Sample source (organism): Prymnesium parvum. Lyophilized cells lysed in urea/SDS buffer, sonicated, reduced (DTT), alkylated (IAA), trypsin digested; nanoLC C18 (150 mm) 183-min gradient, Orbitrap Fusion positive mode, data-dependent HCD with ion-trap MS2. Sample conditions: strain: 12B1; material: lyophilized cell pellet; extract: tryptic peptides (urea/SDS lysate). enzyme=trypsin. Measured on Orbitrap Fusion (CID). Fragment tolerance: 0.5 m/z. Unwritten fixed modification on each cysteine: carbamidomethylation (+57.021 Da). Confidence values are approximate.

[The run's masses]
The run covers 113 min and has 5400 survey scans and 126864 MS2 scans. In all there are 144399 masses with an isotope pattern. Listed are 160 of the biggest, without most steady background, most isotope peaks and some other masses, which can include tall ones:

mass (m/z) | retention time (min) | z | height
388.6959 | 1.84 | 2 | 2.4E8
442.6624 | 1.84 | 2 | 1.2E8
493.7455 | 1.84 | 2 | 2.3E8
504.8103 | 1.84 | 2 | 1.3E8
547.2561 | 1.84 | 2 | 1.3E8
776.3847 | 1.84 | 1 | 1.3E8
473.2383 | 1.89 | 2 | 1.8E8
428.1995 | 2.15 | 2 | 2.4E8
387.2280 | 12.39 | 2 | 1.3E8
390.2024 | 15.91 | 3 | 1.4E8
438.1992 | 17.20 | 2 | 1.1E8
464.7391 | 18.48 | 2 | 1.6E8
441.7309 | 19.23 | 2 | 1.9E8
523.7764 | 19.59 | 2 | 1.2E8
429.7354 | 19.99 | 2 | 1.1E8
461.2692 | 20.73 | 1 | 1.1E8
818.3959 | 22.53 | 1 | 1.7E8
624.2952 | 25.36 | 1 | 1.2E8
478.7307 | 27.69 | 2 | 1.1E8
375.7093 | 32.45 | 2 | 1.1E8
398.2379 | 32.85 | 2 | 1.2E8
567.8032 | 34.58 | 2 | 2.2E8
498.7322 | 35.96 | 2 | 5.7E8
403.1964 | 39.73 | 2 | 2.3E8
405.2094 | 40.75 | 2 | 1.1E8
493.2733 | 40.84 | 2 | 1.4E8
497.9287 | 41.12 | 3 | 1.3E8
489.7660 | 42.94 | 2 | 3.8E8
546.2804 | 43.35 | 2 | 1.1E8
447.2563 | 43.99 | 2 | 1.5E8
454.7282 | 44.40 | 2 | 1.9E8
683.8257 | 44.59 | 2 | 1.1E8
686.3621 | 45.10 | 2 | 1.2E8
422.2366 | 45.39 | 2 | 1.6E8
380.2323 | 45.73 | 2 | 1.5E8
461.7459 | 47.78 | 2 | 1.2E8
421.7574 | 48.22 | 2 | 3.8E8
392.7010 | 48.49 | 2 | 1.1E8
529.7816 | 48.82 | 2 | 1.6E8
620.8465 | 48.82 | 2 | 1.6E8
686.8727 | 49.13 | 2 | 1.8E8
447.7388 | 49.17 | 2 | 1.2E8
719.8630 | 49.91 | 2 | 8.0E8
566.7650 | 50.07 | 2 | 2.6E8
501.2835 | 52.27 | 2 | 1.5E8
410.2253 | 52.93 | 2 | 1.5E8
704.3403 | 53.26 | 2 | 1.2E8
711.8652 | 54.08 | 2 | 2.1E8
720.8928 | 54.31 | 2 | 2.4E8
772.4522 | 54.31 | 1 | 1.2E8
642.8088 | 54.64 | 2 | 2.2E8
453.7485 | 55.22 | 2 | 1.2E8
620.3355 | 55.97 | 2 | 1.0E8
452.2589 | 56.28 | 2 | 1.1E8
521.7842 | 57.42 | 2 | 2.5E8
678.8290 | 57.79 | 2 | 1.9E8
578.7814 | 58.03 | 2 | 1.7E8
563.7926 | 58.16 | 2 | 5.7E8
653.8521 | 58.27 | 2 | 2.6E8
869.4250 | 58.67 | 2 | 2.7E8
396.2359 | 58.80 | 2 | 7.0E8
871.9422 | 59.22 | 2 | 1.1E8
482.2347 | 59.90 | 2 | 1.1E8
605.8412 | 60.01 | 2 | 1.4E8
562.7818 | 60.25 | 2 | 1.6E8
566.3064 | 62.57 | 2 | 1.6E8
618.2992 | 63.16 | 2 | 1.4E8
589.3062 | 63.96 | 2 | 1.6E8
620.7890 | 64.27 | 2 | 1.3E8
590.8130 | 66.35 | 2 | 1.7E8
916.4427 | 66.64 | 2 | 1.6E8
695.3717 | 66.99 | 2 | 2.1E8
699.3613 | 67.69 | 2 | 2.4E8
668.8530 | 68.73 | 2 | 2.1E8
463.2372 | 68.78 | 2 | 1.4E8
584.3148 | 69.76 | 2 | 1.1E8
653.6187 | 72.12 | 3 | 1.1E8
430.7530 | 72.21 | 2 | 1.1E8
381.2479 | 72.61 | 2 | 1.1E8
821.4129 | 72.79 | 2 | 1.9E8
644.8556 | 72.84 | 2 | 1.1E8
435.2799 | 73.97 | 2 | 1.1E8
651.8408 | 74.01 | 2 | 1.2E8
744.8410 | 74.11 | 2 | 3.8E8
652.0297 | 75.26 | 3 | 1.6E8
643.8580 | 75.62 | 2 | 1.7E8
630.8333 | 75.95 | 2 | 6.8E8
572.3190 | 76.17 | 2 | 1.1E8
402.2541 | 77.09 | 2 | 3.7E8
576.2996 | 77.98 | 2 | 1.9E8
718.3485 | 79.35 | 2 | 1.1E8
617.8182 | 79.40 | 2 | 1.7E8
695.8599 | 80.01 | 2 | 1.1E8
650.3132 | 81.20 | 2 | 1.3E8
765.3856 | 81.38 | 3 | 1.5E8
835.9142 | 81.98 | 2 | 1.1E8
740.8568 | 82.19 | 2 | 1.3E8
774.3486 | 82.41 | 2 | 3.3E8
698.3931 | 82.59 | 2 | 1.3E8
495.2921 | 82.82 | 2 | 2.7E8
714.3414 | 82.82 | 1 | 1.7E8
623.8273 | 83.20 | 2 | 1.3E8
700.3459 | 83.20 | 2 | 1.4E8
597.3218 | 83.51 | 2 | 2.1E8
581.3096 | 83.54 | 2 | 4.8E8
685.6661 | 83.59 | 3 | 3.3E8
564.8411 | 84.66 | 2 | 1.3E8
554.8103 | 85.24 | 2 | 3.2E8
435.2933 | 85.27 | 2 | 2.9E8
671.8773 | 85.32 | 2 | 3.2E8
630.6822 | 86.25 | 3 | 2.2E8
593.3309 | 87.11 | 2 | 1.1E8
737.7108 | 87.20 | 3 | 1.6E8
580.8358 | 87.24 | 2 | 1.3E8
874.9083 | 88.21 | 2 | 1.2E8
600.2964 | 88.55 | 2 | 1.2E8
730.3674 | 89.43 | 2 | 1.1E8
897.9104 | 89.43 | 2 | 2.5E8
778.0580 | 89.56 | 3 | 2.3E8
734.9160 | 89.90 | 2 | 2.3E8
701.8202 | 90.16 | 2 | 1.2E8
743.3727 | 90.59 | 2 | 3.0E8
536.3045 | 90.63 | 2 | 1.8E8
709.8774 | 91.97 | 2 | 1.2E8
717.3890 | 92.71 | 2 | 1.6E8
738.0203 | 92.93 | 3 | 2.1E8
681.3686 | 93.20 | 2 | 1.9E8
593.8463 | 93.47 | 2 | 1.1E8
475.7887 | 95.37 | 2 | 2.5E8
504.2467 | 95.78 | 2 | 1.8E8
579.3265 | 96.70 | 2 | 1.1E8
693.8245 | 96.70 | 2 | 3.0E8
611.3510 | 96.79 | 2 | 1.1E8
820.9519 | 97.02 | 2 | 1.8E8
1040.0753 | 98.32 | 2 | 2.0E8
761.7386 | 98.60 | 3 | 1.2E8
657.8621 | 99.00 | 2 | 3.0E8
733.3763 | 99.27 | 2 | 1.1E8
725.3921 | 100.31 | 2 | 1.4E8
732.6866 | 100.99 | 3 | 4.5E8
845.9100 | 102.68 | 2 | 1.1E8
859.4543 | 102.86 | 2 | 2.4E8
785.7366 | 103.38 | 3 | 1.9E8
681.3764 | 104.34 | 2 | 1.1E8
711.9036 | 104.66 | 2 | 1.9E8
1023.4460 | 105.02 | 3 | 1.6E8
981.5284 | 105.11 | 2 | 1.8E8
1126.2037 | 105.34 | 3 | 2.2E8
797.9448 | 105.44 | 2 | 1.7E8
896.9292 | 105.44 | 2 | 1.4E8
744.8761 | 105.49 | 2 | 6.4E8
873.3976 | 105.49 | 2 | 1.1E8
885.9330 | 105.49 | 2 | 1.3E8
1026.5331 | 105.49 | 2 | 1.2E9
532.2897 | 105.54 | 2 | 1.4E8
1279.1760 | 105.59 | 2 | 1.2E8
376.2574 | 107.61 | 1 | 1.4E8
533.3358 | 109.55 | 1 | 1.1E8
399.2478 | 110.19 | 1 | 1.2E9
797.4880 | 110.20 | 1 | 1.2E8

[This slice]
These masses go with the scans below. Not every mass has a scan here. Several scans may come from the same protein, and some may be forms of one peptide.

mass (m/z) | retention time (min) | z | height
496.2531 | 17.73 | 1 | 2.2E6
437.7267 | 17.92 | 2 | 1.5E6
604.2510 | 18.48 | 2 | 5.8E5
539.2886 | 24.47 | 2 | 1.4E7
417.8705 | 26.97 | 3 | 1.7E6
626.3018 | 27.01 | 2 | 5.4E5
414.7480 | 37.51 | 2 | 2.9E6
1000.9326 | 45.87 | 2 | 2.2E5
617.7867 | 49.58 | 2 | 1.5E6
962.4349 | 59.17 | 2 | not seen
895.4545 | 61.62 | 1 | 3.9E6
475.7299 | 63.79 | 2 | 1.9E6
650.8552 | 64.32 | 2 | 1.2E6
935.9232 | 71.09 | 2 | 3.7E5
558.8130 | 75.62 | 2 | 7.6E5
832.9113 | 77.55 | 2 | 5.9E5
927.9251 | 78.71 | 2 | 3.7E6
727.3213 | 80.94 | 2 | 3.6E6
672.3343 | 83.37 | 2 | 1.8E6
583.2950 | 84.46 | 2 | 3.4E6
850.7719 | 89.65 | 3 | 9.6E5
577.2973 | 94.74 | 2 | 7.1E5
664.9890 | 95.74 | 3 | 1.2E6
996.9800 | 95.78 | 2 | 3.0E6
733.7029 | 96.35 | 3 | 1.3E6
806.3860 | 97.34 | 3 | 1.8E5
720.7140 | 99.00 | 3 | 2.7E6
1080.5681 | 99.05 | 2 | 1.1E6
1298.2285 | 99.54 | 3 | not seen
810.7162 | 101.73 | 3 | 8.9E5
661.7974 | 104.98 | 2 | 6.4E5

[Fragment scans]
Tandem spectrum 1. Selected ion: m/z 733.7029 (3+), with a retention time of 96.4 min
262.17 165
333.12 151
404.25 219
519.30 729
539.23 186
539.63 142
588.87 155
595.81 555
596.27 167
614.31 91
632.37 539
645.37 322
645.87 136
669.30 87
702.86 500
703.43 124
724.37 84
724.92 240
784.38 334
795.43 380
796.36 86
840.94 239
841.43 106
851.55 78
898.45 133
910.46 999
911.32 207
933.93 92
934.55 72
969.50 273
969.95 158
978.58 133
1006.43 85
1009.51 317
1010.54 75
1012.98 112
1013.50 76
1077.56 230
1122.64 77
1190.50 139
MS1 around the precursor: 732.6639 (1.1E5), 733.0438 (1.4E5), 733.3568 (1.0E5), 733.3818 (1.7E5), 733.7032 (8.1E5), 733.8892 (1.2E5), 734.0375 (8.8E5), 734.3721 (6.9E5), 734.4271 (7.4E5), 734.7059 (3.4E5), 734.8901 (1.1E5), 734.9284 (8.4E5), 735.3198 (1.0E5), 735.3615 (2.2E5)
Match: LAAIEGDHQAALVDYIDAASR 0.99
Protein: leucine--tRNA ligase (AB1Y20_018897, A0AB34JT32)
Peak assignments: 262.17 = y2 | 333.12 = y3 | 404.25 = y4 | 519.30 = y5 | 539.23 = b11++ | 595.81 = b12++ | 614.31 = y6-H2O | 632.37 = y6 | 645.37 = b13++ | 702.86 = b14++ | 784.38 = b15++ | 795.43 = y7 | 796.36 = y7 isotope | 840.94 = b16++ | 851.55 = y16++ | 898.45 = b17++ | 910.46 = y8 | 911.32 = y8 isotope | 933.93 = b18++ | 969.50 = b19++ | 1006.43 = b10 | 1009.51 = y9 | 1010.54 = y9 isotope | 1012.98 = b20++ | 1077.56 = b11 | 1122.64 = y10 | 1190.50 = b12

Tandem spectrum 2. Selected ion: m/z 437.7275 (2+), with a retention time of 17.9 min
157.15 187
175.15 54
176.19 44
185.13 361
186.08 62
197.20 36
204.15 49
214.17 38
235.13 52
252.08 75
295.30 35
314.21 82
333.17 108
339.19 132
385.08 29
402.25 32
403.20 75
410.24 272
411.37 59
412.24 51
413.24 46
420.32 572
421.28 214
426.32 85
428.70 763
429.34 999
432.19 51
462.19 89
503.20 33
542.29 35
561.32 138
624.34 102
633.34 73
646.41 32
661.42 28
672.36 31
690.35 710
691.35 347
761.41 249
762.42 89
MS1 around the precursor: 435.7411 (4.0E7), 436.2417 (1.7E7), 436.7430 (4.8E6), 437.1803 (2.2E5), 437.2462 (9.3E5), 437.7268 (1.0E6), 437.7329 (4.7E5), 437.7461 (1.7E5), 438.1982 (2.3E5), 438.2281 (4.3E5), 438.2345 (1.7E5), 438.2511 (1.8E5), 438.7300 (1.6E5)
Match: IAEVEGEK 0.90
Protein: ATP receptor (AB1Y20_004794, A0AB34J0A5)
Peak assignments: 157.15 = a2 | 185.13 = b2 | 314.21 = b3 | 333.17 = y3 | 413.24 = b4 | 428.70 = precursor-H2O++ | 462.19 = y4 | 542.29 = b5 | 561.32 = y5 | 672.36 = y6-H2O | 690.35 = y6 | 691.35 = y6 isotope | 761.41 = y7 | 762.42 = y7 isotope

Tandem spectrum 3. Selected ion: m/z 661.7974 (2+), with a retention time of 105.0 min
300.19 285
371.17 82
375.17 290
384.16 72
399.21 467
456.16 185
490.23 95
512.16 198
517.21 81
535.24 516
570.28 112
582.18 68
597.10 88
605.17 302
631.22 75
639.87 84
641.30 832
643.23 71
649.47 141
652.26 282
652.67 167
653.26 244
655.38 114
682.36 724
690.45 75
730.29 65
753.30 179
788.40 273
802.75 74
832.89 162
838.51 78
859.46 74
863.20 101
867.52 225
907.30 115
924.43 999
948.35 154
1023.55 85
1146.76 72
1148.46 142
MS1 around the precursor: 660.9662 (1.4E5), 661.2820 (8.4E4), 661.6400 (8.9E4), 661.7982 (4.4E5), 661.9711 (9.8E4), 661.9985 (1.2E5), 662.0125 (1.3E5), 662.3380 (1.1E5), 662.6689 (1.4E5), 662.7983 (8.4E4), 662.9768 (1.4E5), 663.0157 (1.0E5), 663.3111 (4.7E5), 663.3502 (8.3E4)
Match: [Acetyl]-AWVGNAFCAER 0.99
Protein: TLC domain-containing protein (AB1Y20_001383, A0AB34K855)
Peak assignments: 300.19 = b2 | 371.17 = a3 | 375.17 = y3 | 399.21 = b3 | 456.16 = b4 | 512.16 = y9++ | 517.21 = y4-H2O | 535.24 = y4 | 570.28 = b5 | 605.17 = y10++ | 641.30 = b6 | 652.67 = precursor-H2O++ | 682.36 = y5 | 753.30 = y6 | 788.40 = b7 | 867.52 = y7 | 907.30 = y8-NH3 | 924.43 = y8 | 948.35 = b8 | 1023.55 = y9 | 1148.46 = b10

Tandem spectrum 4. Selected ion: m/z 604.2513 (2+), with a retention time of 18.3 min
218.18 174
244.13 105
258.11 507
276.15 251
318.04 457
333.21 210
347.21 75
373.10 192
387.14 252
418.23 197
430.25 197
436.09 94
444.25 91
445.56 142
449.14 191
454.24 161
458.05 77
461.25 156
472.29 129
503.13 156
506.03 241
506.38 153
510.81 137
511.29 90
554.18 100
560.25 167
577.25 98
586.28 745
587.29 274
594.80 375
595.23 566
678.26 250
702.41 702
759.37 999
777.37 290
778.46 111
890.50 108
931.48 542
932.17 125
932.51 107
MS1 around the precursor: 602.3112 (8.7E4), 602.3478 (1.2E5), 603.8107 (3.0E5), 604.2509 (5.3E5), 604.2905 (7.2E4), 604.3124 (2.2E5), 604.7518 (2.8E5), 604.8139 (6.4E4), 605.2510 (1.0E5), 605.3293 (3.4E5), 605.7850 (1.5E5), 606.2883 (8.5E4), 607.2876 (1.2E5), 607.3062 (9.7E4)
Match: SDDMGPGSQGTR 0.99
Protein: Glycoside hydrolase family 2 catalytic domain-containing protein (AB1Y20_004957, A0AB34J2T1)
Peak assignments: 276.15 = y2 | 318.04 = b3 | 333.21 = y3 | 444.25 = y4-NH3 | 449.14 = b4 | 461.25 = y4 | 503.13 = y10++ | 506.03 = b5 | 595.23 = precursor-H2O++ | 702.41 = y7 | 759.37 = y8 | 890.50 = y9

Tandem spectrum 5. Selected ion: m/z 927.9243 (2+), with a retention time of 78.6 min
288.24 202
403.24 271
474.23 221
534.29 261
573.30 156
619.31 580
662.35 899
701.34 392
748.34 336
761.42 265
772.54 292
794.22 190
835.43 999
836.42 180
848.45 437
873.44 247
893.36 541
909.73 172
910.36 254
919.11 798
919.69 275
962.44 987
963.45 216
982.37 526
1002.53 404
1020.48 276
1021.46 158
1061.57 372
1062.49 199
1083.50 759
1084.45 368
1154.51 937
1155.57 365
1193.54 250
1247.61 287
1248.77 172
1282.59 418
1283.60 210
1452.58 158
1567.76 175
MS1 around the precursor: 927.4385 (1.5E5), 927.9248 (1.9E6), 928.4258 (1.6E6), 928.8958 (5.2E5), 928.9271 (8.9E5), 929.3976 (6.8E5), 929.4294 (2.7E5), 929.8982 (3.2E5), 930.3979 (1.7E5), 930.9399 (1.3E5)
Match: IYSEDGEVNSVQMDIR 0.99
Protein: Magnesium-protoporphyrin IX methyltransferase C-terminal domain-containing protein (AB1Y20_005546, A0AB34J4K5)
Peak assignments: 288.24 = y2 | 403.24 = y3 | 534.29 = y4 | 662.35 = y5 | 761.42 = y6 | 794.22 = b7 | 848.45 = y7 | 893.36 = b8 | 919.11 = precursor-H2O++ | 919.69 = precursor-NH3++ | 962.44 = y8 | 963.45 = y8 isotope | 1061.57 = y9 | 1062.49 = y9 isotope | 1193.54 = b11 | 1247.61 = y11 | 1248.77 = y11 isotope | 1452.58 = b13 | 1567.76 = b14

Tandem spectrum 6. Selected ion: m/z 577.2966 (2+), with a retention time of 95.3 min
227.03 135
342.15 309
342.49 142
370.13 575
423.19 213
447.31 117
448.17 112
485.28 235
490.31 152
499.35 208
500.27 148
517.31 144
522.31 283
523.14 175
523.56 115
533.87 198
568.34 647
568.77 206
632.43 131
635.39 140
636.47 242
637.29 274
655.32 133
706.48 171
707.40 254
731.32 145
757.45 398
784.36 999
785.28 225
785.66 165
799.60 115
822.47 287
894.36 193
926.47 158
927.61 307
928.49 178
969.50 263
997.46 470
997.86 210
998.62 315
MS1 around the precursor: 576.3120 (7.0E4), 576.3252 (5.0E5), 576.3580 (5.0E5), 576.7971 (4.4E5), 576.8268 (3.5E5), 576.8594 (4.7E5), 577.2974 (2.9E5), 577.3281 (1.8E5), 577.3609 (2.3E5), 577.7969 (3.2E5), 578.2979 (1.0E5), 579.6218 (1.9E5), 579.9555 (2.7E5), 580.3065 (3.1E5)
Match: GVGGVFFDDLK 0.99
Protein: Coproporphyrinogen oxidase (AB1Y20_000393, A0AB34K572)
Peak assignments: 370.13 = b5 | 490.31 = y4 | 499.35 = y9++ or b6-H2O | 517.31 = b6 | 568.34 = precursor-H2O++ | 637.29 = y5 | 784.36 = y6 | 785.28 = y6 isotope | 894.36 = b9 | 997.46 = y9

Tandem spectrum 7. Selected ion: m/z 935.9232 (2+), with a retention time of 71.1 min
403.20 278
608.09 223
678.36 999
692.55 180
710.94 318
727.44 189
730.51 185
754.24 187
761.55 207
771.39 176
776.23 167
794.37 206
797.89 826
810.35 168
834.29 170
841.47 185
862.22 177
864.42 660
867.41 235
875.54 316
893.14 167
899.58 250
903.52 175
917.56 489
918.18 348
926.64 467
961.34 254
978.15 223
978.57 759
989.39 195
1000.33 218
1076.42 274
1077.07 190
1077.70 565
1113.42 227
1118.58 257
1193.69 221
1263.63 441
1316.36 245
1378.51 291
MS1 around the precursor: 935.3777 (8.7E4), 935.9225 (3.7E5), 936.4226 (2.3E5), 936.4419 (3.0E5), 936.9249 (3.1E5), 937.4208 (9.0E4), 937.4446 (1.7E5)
Against scan 5, the neutral mass is about 16.00 Da heavier. The peaks in common include scan 5's b7, b11 and y3. Moved by the same mass: scan 5's y5 to 678.36, y7 to 864.42, y8 to 978.57, y9 to 1077.70, y11 to 1263.63.
Match: IYSEDGEVNSVQM[Oxidation]DIR 0.99
Protein: Magnesium-protoporphyrin IX methyltransferase C-terminal domain-containing protein (AB1Y20_005546, A0AB34J4K5)
Peak assignments: 403.20 = y3 | 608.09 = b5 | 678.36 = y5 | 754.24 = y13++ | 776.23 = b7-H2O | 794.37 = b7 | 797.89 = y14++ | 864.42 = y7 | 875.54 = b8-H2O | 926.64 = precursor-H2O++ | 978.57 = y8 | 989.39 = b9-H2O | 1076.42 = b10-H2O | 1077.70 = y9 | 1193.69 = b11 | 1263.63 = y11 | 1378.51 = y12

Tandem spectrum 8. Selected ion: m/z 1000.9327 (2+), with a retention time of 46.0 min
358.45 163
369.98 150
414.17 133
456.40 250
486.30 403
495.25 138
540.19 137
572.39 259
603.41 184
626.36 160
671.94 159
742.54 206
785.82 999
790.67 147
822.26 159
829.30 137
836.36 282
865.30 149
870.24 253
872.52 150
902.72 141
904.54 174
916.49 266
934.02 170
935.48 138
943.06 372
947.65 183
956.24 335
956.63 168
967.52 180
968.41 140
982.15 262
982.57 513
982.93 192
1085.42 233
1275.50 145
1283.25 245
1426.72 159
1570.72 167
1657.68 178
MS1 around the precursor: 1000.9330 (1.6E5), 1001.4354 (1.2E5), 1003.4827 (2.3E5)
Match: AAGGSSPPTEDDPTDEAVER 0.90
Protein: Thioredoxin domain-containing protein (AB1Y20_017664, A0AB34JNT1)
Peak assignments: 414.17 = b6-NH3 | 603.41 = y5 | 785.82 = y14++ | 829.30 = y15++ | 916.49 = y8 | 956.63 = y19-H2O++ | 1085.42 = b12 | 1275.50 = y11 | 1570.72 = y14 | 1657.68 = y15

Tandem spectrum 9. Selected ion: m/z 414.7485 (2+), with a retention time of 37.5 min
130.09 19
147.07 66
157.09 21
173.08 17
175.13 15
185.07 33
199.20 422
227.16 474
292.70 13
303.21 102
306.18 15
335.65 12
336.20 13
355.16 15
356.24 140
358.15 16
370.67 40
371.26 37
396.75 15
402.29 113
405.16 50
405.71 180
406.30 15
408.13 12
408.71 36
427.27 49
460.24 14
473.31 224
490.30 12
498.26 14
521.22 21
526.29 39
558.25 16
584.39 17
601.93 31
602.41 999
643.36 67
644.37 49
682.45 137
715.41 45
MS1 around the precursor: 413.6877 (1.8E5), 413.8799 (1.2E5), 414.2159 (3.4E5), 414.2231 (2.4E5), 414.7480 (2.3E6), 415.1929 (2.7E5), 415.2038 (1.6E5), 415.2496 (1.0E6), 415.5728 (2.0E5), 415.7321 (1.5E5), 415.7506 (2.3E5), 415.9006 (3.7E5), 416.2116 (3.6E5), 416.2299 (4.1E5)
Match: LLEAVRQ 0.99
Protein: Magnesium-protoporphyrin IX methyltransferase C-terminal domain-containing protein (AB1Y20_005546, A0AB34J4K5)
Peak assignments: 147.07 = y1 | 199.20 = a2 | 227.16 = b2 | 303.21 = y2 | 356.24 = b3 | 402.29 = y3 | 405.71 = precursor-H2O++ | 427.27 = b4 | 473.31 = y4 | 526.29 = b5 | 602.41 = y5 | 682.45 = b6 | 715.41 = y6

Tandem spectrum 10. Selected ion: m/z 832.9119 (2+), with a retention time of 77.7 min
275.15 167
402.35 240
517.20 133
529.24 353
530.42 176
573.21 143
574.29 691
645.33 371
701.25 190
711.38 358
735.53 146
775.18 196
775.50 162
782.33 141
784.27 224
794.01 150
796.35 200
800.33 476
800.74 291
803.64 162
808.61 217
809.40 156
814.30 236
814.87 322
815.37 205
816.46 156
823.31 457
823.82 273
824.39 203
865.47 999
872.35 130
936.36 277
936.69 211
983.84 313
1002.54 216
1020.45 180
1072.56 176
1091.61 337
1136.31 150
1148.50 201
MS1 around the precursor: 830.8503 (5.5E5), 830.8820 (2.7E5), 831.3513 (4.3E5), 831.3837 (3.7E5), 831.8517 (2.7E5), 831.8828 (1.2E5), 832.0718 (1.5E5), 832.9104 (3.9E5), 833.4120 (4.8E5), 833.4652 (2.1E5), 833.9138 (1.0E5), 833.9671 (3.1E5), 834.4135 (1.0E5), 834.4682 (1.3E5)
Match: DAQLTSLAGYAGGNAGAK 0.99
Protein: peptide-methionine (S)-S-oxide reductase (AB1Y20_009770, A0AB34K5G6)
Peak assignments: 275.15 = y3 | 517.20 = y6 | 529.24 = b5 | 574.29 = y7 | 645.33 = y8 | 701.25 = a7 | 711.38 = b7-H2O | 775.50 = y17++ | 782.33 = b8-H2O | 800.33 = b8 | 808.61 = y9 | 823.82 = precursor-H2O++ | 865.47 = y10 | 936.36 = y11 | 1002.54 = b10-H2O | 1020.45 = b10 | 1091.61 = b11 | 1148.50 = b12

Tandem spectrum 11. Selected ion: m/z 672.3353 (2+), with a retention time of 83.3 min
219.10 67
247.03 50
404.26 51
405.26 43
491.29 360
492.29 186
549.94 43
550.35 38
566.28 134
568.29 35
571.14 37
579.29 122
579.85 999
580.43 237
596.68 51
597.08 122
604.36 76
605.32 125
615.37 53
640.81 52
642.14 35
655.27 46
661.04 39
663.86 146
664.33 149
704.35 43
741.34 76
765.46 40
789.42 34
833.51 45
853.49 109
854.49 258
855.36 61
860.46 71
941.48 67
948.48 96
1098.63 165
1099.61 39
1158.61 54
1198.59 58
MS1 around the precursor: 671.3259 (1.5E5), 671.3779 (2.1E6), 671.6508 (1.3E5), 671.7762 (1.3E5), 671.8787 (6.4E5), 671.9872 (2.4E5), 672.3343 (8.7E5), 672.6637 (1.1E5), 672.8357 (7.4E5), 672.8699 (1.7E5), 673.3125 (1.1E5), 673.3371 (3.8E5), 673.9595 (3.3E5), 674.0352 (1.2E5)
Match: DAPLDEVLSQEK 0.90
Protein: SPRY domain-containing protein (AB1Y20_007612, A0AB34IVQ7)
Peak assignments: 404.26 = y3 | 491.29 = y4 | 579.29 = y10++ | 604.36 = y5 | 853.49 = b8

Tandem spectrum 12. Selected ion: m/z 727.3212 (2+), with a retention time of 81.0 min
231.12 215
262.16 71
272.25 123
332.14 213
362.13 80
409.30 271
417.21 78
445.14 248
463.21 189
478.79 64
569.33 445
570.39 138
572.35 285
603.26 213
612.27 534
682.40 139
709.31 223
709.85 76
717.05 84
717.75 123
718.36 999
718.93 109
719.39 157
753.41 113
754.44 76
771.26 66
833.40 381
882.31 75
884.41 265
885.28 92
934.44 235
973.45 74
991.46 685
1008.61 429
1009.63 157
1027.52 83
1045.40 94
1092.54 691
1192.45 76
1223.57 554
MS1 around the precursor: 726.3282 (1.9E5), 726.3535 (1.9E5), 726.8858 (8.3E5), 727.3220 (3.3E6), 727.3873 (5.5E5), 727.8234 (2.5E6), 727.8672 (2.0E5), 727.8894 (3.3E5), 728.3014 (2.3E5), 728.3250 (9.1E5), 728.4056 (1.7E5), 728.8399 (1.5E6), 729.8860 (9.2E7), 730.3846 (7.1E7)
Match: TEMTGTNFYFSR 0.99
Protein: Magnesium-protoporphyrin IX methyltransferase C-terminal domain-containing protein (AB1Y20_005546, A0AB34J4K5)
Peak assignments: 231.12 = b2 | 262.16 = y2 | 362.13 = b3 | 409.30 = y3 | 417.21 = y6++ | 445.14 = b4-H2O | 463.21 = b4 | 572.35 = y4 | 603.26 = b6-H2O | 612.27 = y10++ | 718.36 = precursor-H2O++ | 719.39 = y5 | 833.40 = y6 | 882.31 = b8 | 934.44 = y7 | 973.45 = y8-H2O | 991.46 = y8 | 1027.52 = b9-H2O | 1045.40 = b9 | 1092.54 = y9 | 1192.45 = b10 | 1223.57 = y10

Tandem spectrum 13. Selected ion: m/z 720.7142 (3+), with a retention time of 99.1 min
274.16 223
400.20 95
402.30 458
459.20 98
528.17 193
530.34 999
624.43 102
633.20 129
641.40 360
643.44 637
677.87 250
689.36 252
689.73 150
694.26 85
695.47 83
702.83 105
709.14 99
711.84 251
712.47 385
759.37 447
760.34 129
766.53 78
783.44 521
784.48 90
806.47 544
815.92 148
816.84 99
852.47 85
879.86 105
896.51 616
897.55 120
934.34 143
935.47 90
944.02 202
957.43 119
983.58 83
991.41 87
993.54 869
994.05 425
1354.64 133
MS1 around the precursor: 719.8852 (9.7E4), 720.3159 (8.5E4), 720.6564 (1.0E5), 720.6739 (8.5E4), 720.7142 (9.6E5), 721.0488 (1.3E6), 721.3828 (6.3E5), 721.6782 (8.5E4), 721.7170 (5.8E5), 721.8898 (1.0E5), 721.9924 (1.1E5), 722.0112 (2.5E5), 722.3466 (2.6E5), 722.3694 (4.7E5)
Match: ISQAGALAALSDQQYLQQVR 0.99
Protein: Aminotransferase class I/classII large domain-containing protein (AB1Y20_015718, A0AB34JYK1)
Peak assignments: 274.16 = y2 | 400.20 = b4 | 402.30 = y3 | 528.17 = b6 | 530.34 = y4 | 633.20 = y10++ | 641.40 = b7 | 643.44 = y5 | 677.87 = b14++ | 689.36 = y11++ | 712.47 = b8 | 759.37 = b15++ | 766.53 = b9-NH3 | 783.44 = b9 | 784.48 = b9 isotope | 806.47 = y6 | 815.92 = b16++ | 852.47 = y15++ | 879.86 = b17++ | 896.51 = b10 | 897.55 = b10 isotope | 944.02 = b18++ | 983.58 = b11 | 993.54 = b19++ | 1354.64 = b14

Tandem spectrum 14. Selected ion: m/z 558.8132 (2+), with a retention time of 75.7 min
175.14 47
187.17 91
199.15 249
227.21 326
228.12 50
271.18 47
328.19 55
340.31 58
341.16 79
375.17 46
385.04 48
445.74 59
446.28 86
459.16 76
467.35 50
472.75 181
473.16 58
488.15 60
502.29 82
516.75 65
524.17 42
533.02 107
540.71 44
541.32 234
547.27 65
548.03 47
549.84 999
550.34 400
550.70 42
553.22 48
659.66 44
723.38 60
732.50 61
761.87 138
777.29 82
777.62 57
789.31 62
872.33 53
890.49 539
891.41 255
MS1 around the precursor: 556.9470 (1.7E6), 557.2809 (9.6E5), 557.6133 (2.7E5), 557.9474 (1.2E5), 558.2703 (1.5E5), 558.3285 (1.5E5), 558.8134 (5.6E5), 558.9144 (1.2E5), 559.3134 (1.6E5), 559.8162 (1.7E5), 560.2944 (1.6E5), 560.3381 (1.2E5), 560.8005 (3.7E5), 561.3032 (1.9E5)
Match: LLTGDELSIR 0.99
Protein: Upf1 domain-containing protein (AB1Y20_004783, A0AB34J050)
Peak assignments: 175.14 = y1 | 199.15 = a2 | 227.21 = b2 | 271.18 = y2-NH3 | 328.19 = b3 | 375.17 = y3 | 445.74 = y8++ | 488.15 = y4 | 502.29 = y9++ | 549.84 = precursor-H2O++ | 732.50 = y6 | 789.31 = y7 | 872.33 = y8-H2O | 890.49 = y8 | 891.41 = y8 isotope

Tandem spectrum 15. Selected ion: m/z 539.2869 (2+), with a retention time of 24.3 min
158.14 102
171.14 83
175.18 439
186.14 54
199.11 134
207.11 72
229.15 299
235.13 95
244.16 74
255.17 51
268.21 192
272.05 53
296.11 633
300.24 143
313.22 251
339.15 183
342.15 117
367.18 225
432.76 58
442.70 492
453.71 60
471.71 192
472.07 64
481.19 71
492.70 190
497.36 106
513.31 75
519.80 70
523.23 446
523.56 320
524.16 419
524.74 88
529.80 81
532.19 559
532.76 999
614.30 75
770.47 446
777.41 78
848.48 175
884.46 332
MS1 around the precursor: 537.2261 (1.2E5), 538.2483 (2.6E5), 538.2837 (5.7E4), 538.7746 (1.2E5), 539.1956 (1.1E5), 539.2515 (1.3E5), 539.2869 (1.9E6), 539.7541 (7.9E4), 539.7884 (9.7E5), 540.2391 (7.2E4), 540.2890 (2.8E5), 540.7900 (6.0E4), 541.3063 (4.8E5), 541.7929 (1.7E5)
Match: no peptide assigned

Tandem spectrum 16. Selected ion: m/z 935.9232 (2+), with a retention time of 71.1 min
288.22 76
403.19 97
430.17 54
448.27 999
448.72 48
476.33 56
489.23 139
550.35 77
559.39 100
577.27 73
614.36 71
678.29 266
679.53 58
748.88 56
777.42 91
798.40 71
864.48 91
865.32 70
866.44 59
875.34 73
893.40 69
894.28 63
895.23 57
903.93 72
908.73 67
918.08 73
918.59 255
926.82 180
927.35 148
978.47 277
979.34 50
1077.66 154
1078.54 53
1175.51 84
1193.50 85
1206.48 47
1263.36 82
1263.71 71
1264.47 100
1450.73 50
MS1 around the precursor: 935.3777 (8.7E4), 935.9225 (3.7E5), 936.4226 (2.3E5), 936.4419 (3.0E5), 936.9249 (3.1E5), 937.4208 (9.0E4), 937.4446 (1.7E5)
The same precursor as scan 7 and at about the same time. The peaks in common include scan 7's b11, y3, y5, y7, y8, y9 and y11.
Match: IYSEDGEVNSVQM[Oxidation]DIR 0.99
Protein: Magnesium-protoporphyrin IX methyltransferase C-terminal domain-containing protein (AB1Y20_005546, A0AB34J4K5)
Peak assignments: 288.22 = y2 | 403.19 = y3 | 550.35 = y4 | 678.29 = y5 | 777.42 = y6 | 864.48 = y7 | 875.34 = b8-H2O | 893.40 = b8 | 926.82 = precursor-H2O++ | 978.47 = y8 | 979.34 = y8 isotope | 1077.66 = y9 | 1078.54 = y9 isotope | 1175.51 = b11-H2O | 1193.50 = b11 | 1206.48 = y10 | 1263.36 = y11 | 1450.73 = b13-H2O

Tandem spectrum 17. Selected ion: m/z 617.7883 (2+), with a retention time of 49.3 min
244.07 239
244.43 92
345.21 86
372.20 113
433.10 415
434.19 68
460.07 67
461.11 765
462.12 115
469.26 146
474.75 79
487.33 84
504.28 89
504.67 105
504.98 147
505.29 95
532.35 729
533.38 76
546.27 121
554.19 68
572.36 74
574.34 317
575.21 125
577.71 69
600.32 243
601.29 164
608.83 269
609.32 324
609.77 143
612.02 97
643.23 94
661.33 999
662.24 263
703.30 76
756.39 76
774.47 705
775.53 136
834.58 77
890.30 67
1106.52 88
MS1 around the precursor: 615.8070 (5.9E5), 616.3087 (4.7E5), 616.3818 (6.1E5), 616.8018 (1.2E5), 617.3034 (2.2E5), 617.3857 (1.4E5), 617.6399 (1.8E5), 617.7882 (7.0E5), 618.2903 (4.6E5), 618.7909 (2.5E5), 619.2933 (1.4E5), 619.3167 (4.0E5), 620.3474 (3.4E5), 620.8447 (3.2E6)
Match: [Gln->pyro-Glu]-QDAYLECKPK 0.99
Protein: Uncharacterized protein (AB1Y20_012493, A0AB34IJ04)
Peak assignments: 244.07 = y2 | 372.20 = y3 | 433.10 = a4 | 461.11 = b4 | 462.12 = b4 isotope | 469.26 = y7++ | 504.98 = y8++ | 532.35 = y4 | 533.38 = y4 isotope | 546.27 = a5 | 574.34 = b5 | 575.21 = b5 isotope | 608.83 = precursor-H2O++ | 661.33 = y5 | 662.24 = y5 isotope | 703.30 = b6 | 756.39 = y6-H2O | 774.47 = y6 | 775.53 = y6 isotope | 1106.52 = y9-NH3

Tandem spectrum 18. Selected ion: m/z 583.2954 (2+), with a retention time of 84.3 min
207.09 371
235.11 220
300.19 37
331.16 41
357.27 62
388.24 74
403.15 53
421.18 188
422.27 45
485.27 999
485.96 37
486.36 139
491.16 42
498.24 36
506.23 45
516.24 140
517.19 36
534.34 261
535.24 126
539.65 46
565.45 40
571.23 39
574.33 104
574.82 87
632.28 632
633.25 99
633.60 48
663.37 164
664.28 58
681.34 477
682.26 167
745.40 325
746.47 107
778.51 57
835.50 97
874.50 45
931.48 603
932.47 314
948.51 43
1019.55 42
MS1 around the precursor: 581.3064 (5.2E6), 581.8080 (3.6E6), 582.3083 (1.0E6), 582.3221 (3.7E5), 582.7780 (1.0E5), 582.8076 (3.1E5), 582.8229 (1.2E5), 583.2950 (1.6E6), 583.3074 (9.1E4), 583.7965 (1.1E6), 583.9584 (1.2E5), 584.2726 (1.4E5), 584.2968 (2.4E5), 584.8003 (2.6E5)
Match: SFGELFPGPSK 0.99
Protein: Magnesium-protoporphyrin IX methyltransferase C-terminal domain-containing protein (AB1Y20_005546, A0AB34J4K5)
Peak assignments: 207.09 = a2 | 235.11 = b2 | 331.16 = y3 | 388.24 = y4 | 403.15 = b4-H2O | 421.18 = b4 | 422.27 = b4 isotope | 485.27 = y5 | 506.23 = a5 | 516.24 = b5-H2O | 517.19 = b5-H2O isotope | 534.34 = b5 | 574.33 = precursor-H2O++ | 632.28 = y6 | 633.25 = y6 isotope | 663.37 = b6-H2O | 664.28 = b6-H2O isotope | 681.34 = b6 | 682.26 = b6 isotope | 745.40 = y7 | 746.47 = y7 isotope | 778.51 = b7 | 835.50 = b8 | 874.50 = y8 | 931.48 = y9 | 1019.55 = b10

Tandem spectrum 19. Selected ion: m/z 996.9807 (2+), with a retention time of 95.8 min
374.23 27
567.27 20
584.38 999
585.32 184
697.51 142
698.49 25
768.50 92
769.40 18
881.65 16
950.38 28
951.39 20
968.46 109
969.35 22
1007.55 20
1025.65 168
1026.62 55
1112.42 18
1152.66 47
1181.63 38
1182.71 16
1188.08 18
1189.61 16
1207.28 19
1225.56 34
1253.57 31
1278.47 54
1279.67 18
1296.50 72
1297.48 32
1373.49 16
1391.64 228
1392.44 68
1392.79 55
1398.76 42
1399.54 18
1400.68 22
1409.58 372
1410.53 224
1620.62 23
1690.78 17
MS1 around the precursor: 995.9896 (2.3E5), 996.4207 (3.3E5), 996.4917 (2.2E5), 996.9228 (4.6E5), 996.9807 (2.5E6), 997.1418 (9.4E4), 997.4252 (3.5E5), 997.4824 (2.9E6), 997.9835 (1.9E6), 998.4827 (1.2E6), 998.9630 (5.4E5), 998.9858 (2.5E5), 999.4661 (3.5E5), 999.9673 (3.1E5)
Match: TFCDAGCGVGSLAIPLAQR 0.99
Protein: Magnesium-protoporphyrin IX methyltransferase C-terminal domain-containing protein (AB1Y20_005546, A0AB34J4K5)
Peak assignments: 374.23 = y3 | 584.38 = y5 | 585.32 = y5 isotope | 697.51 = y6 | 698.49 = y6 isotope | 768.50 = y7 | 769.40 = y7 isotope | 881.65 = y8 | 950.38 = b9-H2O | 951.39 = b9-H2O isotope | 968.46 = b9 or y9 | 1025.65 = y10 | 1026.62 = y10 isotope | 1112.42 = b11 | 1181.63 = y12 | 1182.71 = y12 isotope | 1225.56 = b12 | 1278.47 = b13-H2O | 1279.67 = b13-H2O isotope | 1296.50 = b13 | 1297.48 = b13 isotope | 1391.64 = b14-H2O | 1398.76 = y14 | 1409.58 = b14 | 1410.53 = b14 isotope | 1690.78 = b17

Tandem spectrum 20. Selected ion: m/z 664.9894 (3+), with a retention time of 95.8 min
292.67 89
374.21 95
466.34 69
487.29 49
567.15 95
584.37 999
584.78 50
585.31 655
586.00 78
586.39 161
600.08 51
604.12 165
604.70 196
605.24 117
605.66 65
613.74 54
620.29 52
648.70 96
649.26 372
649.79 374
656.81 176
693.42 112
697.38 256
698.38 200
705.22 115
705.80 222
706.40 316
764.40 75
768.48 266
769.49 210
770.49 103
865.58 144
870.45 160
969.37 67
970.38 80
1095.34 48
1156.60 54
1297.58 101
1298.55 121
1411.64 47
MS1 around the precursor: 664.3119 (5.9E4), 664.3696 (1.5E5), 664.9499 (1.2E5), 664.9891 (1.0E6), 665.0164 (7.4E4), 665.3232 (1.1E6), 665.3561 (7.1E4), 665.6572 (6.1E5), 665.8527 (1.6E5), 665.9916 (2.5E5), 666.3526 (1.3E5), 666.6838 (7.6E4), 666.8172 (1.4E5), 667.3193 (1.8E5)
Same neutral mass as scan 19, at another charge and at about the same time. Recurring here: scan 19's y3, y5, y6 and y7.
Match: TFCDAGCGVGSLAIPLAQR 0.90
Protein: Magnesium-protoporphyrin IX methyltransferase C-terminal domain-containing protein (AB1Y20_005546, A0AB34J4K5)
Peak assignments: 292.67 = y5++ | 374.21 = y3 | 487.29 = y4 | 567.15 = a5 or y5-NH3 | 584.37 = y5 | 604.12 = b12-H2O++ | 613.74 = b12++ | 649.26 = b13++ | 697.38 = y6 | 705.80 = b14++ | 768.48 = y7

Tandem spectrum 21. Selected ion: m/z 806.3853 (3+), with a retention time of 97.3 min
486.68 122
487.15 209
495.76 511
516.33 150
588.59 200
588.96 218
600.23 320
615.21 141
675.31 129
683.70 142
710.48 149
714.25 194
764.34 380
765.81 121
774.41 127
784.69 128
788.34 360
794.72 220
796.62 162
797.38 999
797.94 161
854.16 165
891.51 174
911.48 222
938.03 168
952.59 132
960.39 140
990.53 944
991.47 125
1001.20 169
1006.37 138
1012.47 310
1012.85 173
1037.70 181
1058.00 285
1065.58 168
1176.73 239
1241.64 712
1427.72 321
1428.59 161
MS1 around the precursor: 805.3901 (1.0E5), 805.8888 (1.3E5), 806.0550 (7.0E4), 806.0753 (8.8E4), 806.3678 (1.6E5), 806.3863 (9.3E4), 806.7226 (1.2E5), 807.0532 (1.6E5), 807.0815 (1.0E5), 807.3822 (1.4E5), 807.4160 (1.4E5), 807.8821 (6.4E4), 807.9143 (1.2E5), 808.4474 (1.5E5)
Match: LAAELEEEQVEWPEGTVTMQK 0.60
Protein: leucine--tRNA ligase (AB1Y20_018897, A0AB34JT32), if the peptide is right
Peak assignments: 495.76 = y9++ | 588.96 = y10++ | 714.25 = b12++ | 764.34 = y7 | 960.39 = y16++ | 990.53 = y9 | 991.47 = y9 isotope | 1006.37 = b18++ | 1176.73 = y10 | 1241.64 = b11 | 1427.72 = b12 | 1428.59 = b12 isotope

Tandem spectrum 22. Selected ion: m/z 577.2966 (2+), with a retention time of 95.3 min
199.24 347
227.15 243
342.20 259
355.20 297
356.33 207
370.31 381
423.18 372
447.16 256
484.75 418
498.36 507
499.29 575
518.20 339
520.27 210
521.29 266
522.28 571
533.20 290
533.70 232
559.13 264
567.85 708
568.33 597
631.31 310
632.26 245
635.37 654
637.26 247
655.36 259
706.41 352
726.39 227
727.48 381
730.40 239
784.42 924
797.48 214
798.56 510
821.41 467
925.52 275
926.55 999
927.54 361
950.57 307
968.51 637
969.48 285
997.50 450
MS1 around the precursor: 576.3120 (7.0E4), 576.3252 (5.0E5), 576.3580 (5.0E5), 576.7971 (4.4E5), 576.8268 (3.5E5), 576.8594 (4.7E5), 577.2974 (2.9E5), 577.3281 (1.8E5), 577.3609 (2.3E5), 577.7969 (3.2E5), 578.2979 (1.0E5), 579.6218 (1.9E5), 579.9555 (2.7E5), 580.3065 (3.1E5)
Match: SPFDAIVFEK at M+1 0.90
Protein: GOLD domain-containing protein (AB1Y20_020880, A0AB34K0M7)
Peak assignments: 423.18 = y3 | 447.16 = b4 | 484.75 = y8++ | 518.20 = b5 | 522.28 = y4 | 533.20 = y9++ | 567.85 = precursor-H2O++ | 631.31 = b6 | 635.37 = y5 | 706.41 = y6 | 730.40 = b7 | 821.41 = y7 | 968.51 = y8 | 969.48 = y8 isotope

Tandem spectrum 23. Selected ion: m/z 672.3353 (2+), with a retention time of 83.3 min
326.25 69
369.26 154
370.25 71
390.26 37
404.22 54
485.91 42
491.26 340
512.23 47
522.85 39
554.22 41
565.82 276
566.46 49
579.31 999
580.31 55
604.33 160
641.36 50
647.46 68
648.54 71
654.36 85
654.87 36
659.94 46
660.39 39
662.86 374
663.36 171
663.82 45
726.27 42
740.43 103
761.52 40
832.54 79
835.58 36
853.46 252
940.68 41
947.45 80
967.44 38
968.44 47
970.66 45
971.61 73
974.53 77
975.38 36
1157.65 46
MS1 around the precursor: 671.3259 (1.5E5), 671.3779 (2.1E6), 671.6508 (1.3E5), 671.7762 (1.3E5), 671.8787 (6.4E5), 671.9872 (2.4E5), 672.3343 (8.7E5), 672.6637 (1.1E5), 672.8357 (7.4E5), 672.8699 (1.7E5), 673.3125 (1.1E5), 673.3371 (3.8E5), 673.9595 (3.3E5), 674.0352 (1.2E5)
Same precursor as scan 11 and at about the same time. Shared peaks include scan 11's b8, y3, y4, y5 and y10++.
Match: DAPLDEVLSQEK 0.99
Protein: SPRY domain-containing protein (AB1Y20_007612, A0AB34IVQ7)
Peak assignments: 369.26 = a4 | 404.22 = y3 | 491.26 = y4 | 512.23 = b5 | 579.31 = y10++ | 604.33 = y5 | 641.36 = b6 | 662.86 = precursor-H2O++ | 740.43 = b7 | 832.54 = y7 | 835.58 = b8-H2O | 853.46 = b8 | 947.45 = y8 | 1157.65 = y10

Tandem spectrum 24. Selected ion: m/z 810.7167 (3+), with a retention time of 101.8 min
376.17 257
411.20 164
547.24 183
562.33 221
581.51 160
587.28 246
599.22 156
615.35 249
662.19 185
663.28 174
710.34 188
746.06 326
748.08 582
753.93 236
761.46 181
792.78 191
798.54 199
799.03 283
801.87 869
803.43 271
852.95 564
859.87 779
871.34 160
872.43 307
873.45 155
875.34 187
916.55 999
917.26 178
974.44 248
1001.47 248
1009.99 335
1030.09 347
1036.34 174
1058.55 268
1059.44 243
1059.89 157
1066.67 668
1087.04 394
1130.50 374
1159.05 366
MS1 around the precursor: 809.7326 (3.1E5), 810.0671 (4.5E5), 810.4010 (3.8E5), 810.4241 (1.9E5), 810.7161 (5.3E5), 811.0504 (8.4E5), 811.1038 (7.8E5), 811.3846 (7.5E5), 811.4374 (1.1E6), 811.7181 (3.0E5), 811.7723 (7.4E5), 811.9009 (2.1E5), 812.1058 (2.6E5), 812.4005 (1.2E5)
Match: LGSGGGGLLLDWMHGSQTTADGSGR 0.99
Protein: Glycoside hydrolase family 2 catalytic domain-containing protein (AB1Y20_004957, A0AB34J2T1)
Peak assignments: 376.17 = y4 | 411.20 = b6-H2O | 562.33 = y6 | 587.28 = y12++ | 599.22 = b8 | 746.06 = y14++ | 803.43 = y15++ | 859.87 = y16++ | 875.34 = y9-NH3 or b18-H2O++ | 916.55 = y17++ | 1001.47 = y19++ | 1030.09 = y20++ | 1036.34 = y11 | 1058.55 = y21++ | 1087.04 = y22++ | 1130.50 = y23++ | 1159.05 = y24++

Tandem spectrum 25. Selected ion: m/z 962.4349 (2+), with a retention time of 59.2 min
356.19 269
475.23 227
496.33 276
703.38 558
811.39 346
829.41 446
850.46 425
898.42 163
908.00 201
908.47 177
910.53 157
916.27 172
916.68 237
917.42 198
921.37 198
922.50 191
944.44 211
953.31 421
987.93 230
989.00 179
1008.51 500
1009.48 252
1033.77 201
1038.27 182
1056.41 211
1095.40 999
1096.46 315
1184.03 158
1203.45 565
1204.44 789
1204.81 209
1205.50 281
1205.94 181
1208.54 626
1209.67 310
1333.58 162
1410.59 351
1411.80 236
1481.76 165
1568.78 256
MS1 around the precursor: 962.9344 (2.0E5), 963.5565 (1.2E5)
Match: GAQVSASDISSAM[Oxidation]AEEGAAR 0.99
Protein: Magnesium-protoporphyrin IX methyltransferase C-terminal domain-containing protein (AB1Y20_005546, A0AB34J4K5)
Peak assignments: 356.19 = b4 | 496.33 = b6-H2O | 703.38 = y7 | 811.39 = b9-H2O | 829.41 = b9 | 850.46 = y8 | 898.42 = b10-H2O or y18++ | 921.37 = y9 | 953.31 = precursor-H2O++ | 1008.51 = y10 | 1009.48 = y10 isotope | 1095.40 = y11 | 1096.46 = y11 isotope | 1208.54 = y12 | 1209.67 = y12 isotope | 1410.59 = y14 | 1481.76 = y15 | 1568.78 = y16

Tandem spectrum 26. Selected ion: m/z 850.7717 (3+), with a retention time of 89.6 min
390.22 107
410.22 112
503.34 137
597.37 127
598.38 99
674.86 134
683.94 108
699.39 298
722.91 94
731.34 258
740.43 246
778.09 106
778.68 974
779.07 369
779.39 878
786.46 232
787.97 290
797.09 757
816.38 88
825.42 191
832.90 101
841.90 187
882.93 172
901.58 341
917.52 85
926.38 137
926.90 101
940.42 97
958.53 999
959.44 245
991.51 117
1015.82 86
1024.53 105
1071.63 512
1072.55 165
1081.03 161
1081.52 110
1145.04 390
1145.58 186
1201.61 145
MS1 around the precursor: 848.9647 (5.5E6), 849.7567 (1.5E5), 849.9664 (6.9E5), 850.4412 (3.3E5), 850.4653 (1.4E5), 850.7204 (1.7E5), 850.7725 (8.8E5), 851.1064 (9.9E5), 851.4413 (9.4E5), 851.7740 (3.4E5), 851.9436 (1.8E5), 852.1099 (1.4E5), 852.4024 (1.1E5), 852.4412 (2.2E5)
Match: SGGVHVAGNVISGSGSILGDSPVLQDK 0.90
Protein: SPRY domain-containing protein (AB1Y20_007612, A0AB34IVQ7)
Peak assignments: 390.22 = y3 | 410.22 = a5 | 503.34 = y4 | 674.86 = b16-H2O++ | 683.94 = b16++ | 699.39 = y6 | 740.43 = b17++ | 779.39 = b9 | 786.46 = y7 | 787.97 = b18-H2O++ | 797.09 = b18++ | 825.42 = b19++ | 882.93 = b20++ | 901.58 = y8 | 917.52 = b21-H2O++ | 926.38 = b21++ | 940.42 = y9-H2O | 958.53 = y9 | 959.44 = y9 isotope | 991.51 = b11 | 1024.53 = b23++ | 1071.63 = y10 | 1072.55 = y10 isotope | 1081.03 = b24++ | 1145.04 = b25++

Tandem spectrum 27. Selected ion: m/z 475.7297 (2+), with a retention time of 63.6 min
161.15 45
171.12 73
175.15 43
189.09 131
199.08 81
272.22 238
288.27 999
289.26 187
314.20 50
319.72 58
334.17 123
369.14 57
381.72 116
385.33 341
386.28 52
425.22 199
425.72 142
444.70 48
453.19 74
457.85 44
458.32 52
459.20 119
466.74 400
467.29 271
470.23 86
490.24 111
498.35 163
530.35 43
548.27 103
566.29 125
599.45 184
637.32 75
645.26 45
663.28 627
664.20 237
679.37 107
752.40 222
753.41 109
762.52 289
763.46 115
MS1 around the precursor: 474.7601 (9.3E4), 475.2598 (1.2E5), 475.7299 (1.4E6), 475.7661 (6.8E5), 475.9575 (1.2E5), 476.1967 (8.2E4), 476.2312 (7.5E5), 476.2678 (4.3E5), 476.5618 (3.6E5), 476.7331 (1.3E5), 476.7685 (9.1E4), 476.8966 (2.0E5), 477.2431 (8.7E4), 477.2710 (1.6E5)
Match: TPDFSDLR 0.99
Protein: ATP receptor (AB1Y20_004794, A0AB34J0A5)
Peak assignments: 171.12 = a2 | 175.15 = y1 | 199.08 = b2 | 288.27 = y2 | 314.20 = b3 | 425.22 = y7++ | 466.74 = precursor-H2O++ | 490.24 = y4 | 530.35 = b5-H2O | 548.27 = b5 | 637.32 = y5 | 645.26 = b6-H2O | 663.28 = b6 | 664.20 = b6 isotope | 752.40 = y6 | 753.41 = y6 isotope

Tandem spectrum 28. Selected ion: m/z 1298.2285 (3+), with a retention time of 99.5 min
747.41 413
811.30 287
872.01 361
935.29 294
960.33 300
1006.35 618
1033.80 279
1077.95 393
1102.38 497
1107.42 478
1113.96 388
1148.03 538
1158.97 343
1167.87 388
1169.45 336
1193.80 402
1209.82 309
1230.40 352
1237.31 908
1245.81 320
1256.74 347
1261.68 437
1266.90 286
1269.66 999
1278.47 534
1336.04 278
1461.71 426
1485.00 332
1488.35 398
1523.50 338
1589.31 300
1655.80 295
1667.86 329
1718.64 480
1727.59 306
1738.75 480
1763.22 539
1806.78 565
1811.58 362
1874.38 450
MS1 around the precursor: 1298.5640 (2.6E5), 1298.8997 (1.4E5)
Match: ALPSAGAELDEGYDHAGGVDGGDASLNFVEDDADDAASAK 0.60
Protein: Upf1 domain-containing protein (AB1Y20_004783, A0AB34J050), if the peptide is right
Peak assignments: 1033.80 = y21-NH3++ | 1077.95 = b23++ | 1107.42 = y11 | 1113.96 = b24++ | 1336.04 = b28-NH3++ | 1485.00 = y30++ | 1667.86 = y16 | 1727.59 = y35++ | 1738.75 = y17 | 1763.22 = y36++

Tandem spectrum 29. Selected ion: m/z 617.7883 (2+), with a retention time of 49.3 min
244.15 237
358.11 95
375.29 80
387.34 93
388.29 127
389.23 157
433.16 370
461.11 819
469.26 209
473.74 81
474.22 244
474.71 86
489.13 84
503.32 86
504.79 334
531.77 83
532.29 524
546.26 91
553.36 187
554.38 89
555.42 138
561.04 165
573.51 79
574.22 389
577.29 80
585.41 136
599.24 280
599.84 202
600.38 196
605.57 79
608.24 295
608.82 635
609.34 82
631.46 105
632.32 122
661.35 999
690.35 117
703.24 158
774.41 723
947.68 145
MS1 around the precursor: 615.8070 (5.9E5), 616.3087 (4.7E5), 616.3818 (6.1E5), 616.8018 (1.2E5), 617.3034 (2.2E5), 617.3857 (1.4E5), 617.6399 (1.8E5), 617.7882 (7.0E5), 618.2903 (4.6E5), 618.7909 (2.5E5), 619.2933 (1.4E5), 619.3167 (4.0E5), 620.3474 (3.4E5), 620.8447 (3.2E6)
The same precursor as scan 17 and at about the same time. Recurring here: that scan's b5, b6, y2, y4, y5, y6, y7++ and y8++.
Match: [Gln->pyro-Glu]-QDAYLECKPK 0.99
Protein: Uncharacterized protein (AB1Y20_012493, A0AB34IJ04)
Peak assignments: 244.15 = y2 | 433.16 = a4 | 461.11 = b4 | 469.26 = y7++ | 504.79 = y8++ | 532.29 = y4 | 546.26 = a5 | 574.22 = b5 | 608.82 = precursor-H2O++ | 661.35 = y5 | 703.24 = b6 | 774.41 = y6

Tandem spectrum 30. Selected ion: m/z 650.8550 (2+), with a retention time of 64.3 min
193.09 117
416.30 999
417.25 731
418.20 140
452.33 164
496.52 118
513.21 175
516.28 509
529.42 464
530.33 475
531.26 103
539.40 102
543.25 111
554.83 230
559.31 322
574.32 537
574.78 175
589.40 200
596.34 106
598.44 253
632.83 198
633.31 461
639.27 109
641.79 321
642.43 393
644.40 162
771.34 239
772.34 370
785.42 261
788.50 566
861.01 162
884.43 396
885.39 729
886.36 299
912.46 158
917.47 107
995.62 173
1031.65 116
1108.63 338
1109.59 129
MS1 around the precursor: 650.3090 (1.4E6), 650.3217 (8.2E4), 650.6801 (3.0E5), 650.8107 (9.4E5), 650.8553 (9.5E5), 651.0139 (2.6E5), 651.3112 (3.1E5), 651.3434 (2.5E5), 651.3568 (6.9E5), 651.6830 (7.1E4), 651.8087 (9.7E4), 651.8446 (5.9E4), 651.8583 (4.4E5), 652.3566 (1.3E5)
Match: VGLNEGSKPLLSS 0.99
Protein: Glycoside hydrolase family 2 catalytic domain-containing protein (AB1Y20_004957, A0AB34J2T1)
Peak assignments: 193.09 = y2 | 513.21 = b5 | 516.28 = y5 | 554.83 = b11++ | 598.44 = b12++ | 639.27 = b7-H2O | 641.79 = precursor-H2O++ | 644.40 = y6 | 771.34 = y8-NH3 | 785.42 = b8 | 788.50 = y8 | 917.47 = y9 | 995.62 = b10 | 1031.65 = y10 | 1108.63 = b11 | 1109.59 = b11 isotope

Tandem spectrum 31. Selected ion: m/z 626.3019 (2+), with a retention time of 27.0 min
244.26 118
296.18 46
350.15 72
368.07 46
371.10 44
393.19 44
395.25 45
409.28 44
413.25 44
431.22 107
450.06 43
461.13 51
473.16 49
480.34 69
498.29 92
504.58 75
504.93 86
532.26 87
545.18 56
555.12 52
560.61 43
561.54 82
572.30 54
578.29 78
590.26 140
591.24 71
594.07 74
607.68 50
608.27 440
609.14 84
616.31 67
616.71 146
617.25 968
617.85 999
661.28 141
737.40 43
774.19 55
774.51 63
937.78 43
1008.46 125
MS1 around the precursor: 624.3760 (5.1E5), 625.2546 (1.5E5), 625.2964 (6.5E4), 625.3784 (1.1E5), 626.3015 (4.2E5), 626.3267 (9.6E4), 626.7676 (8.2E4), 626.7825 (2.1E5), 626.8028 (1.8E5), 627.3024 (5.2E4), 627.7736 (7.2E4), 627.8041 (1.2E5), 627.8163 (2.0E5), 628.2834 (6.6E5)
Compared with scan 17, the neutral mass is about 17.03 Da heavier. The peaks in common include that scan's y4, y5 and y6. Shifted by that mass: that scan's b5 to 591.24.
Match: QDAYLECKPK 0.99
Protein: Uncharacterized protein (AB1Y20_012493, A0AB34IJ04)
Peak assignments: 244.26 = y2 or b2 | 461.13 = b4-NH3 | 504.93 = y8++ or b8++ | 532.26 = y4 | 591.24 = b5 | 617.25 = precursor-H2O++ | 661.28 = y5 | 774.51 = y6 | 1008.46 = y8 or b8

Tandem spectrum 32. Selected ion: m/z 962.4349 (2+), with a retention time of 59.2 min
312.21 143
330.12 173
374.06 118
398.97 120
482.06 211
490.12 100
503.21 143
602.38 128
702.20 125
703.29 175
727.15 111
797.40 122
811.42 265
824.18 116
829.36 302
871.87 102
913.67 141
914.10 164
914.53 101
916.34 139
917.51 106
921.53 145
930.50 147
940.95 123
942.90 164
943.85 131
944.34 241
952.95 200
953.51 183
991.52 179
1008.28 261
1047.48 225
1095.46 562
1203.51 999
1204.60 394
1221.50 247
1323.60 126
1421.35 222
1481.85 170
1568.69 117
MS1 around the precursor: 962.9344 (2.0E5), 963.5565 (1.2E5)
The same precursor as scan 25 and at about the same time. Shared peaks include scan 25's b9, y7, y9, y10, y11 and y16.
Match: GAQVSASDISSAM[Oxidation]AEEGAAR 0.90
Protein: Magnesium-protoporphyrin IX methyltransferase C-terminal domain-containing protein (AB1Y20_005546, A0AB34J4K5)
Peak assignments: 374.06 = y4 | 503.21 = y5 | 703.29 = y7 | 811.42 = b9-H2O | 829.36 = b9 | 916.34 = b10 | 921.53 = y9 | 953.51 = precursor-H2O++ | 1008.28 = y10 | 1095.46 = y11 | 1203.51 = b13-H2O | 1204.60 = b13-H2O isotope | 1221.50 = b13 | 1323.60 = y13 | 1568.69 = y16

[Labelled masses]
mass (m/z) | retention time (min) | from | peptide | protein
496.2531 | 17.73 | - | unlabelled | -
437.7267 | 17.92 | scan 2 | IAEVEGEK | ATP receptor (A0AB34J0A5)
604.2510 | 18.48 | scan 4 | SDDMGPGSQGTR | Glycoside hydrolase family 2 catalytic domain-containing protein (A0AB34J2T1)
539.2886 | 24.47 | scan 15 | unlabelled | -
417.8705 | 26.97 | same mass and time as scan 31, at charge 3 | QDAYLECKPK | Uncharacterized protein (A0AB34IJ04)
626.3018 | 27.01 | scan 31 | QDAYLECKPK | Uncharacterized protein (A0AB34IJ04)
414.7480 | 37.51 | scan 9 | LLEAVRQ | Magnesium-protoporphyrin IX methyltransferase C-terminal domain-containing protein (A0AB34J4K5)
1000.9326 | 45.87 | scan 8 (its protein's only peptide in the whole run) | AAGGSSPPTEDDPTDEAVER | Thioredoxin domain-containing protein (A0AB34JNT1) (rests on one peptide)
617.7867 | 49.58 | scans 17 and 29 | [Gln->pyro-Glu]-QDAYLECKPK | Uncharacterized protein (A0AB34IJ04)
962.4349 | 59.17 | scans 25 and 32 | GAQVSASDISSAM[Oxidation]AEEGAAR | Magnesium-protoporphyrin IX methyltransferase C-terminal domain-containing protein (A0AB34J4K5)
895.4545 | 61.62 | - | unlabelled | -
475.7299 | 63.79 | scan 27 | TPDFSDLR | ATP receptor (A0AB34J0A5)
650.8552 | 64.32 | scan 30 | VGLNEGSKPLLSS | Glycoside hydrolase family 2 catalytic domain-containing protein (A0AB34J2T1)
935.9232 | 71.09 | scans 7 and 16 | IYSEDGEVNSVQM[Oxidation]DIR | Magnesium-protoporphyrin IX methyltransferase C-terminal domain-containing protein (A0AB34J4K5)
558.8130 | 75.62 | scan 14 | LLTGDELSIR | Upf1 domain-containing protein (A0AB34J050)
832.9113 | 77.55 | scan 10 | DAQLTSLAGYAGGNAGAK | peptide-methionine (S)-S-oxide reductase (A0AB34K5G6)
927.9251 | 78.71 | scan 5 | IYSEDGEVNSVQMDIR | Magnesium-protoporphyrin IX methyltransferase C-terminal domain-containing protein (A0AB34J4K5)
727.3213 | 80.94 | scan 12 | TEMTGTNFYFSR | Magnesium-protoporphyrin IX methyltransferase C-terminal domain-containing protein (A0AB34J4K5)
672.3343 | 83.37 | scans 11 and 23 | DAPLDEVLSQEK | SPRY domain-containing protein (A0AB34IVQ7)
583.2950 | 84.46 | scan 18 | SFGELFPGPSK | Magnesium-protoporphyrin IX methyltransferase C-terminal domain-containing protein (A0AB34J4K5)
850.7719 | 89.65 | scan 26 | SGGVHVAGNVISGSGSILGDSPVLQDK | SPRY domain-containing protein (A0AB34IVQ7)
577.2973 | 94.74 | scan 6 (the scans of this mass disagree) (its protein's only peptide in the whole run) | GVGGVFFDDLK | Coproporphyrinogen oxidase (A0AB34K572) (rests on one peptide)
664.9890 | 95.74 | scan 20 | TFCDAGCGVGSLAIPLAQR | Magnesium-protoporphyrin IX methyltransferase C-terminal domain-containing protein (A0AB34J4K5)
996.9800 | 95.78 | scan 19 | TFCDAGCGVGSLAIPLAQR | Magnesium-protoporphyrin IX methyltransferase C-terminal domain-containing protein (A0AB34J4K5)
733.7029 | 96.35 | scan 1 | LAAIEGDHQAALVDYIDAASR | leucine--tRNA ligase (A0AB34JT32)
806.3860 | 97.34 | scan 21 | LAAELEEEQVEWPEGTVTMQK (uncertain) | leucine--tRNA ligase (A0AB34JT32), if the peptide is right
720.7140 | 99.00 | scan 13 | ISQAGALAALSDQQYLQQVR | Aminotransferase class I/classII large domain-containing protein (A0AB34JYK1)
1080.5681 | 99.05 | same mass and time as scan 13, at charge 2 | ISQAGALAALSDQQYLQQVR | Aminotransferase class I/classII large domain-containing protein (A0AB34JYK1)
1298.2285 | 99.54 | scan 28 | ALPSAGAELDEGYDHAGGVDGGDASLNFVEDDADDAASAK (uncertain) | Upf1 domain-containing protein (A0AB34J050), if the peptide is right
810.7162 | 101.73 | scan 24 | LGSGGGGLLLDWMHGSQTTADGSGR | Glycoside hydrolase family 2 catalytic domain-containing protein (A0AB34J2T1)
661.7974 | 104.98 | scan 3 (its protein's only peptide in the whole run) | [Acetyl]-AWVGNAFCAER | TLC domain-containing protein (A0AB34K855) (rests on one peptide)

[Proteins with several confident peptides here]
- Scans 2 and 27: 2 peptides of ATP receptor (AB1Y20_004794, A0AB34J0A5). These scans cover residues 379-386 and 389-396 of its 413 residues.
- Scans 4, 24 and 30: 3 peptides of Glycoside hydrolase family 2 catalytic domain-containing protein (AB1Y20_004957, A0AB34J2T1). These scans cover residues 176-187, 496-520 and 600-612 of its 612 residues.
- Scans 5, 7, 9, 12, 16, 18, 19, 20, 25 and 32: 6 peptides of Magnesium-protoporphyrin IX methyltransferase C-terminal domain-containing protein (AB1Y20_005546, A0AB34J4K5). These scans cover residues 71-86, 111-149, 220-230 and 256-274 of its 274 residues.
- Scans 11, 23 and 26: 2 peptides of SPRY domain-containing protein (AB1Y20_007612, A0AB34IVQ7). These scans cover residues 28-54 and 75-86 of its 180 residues.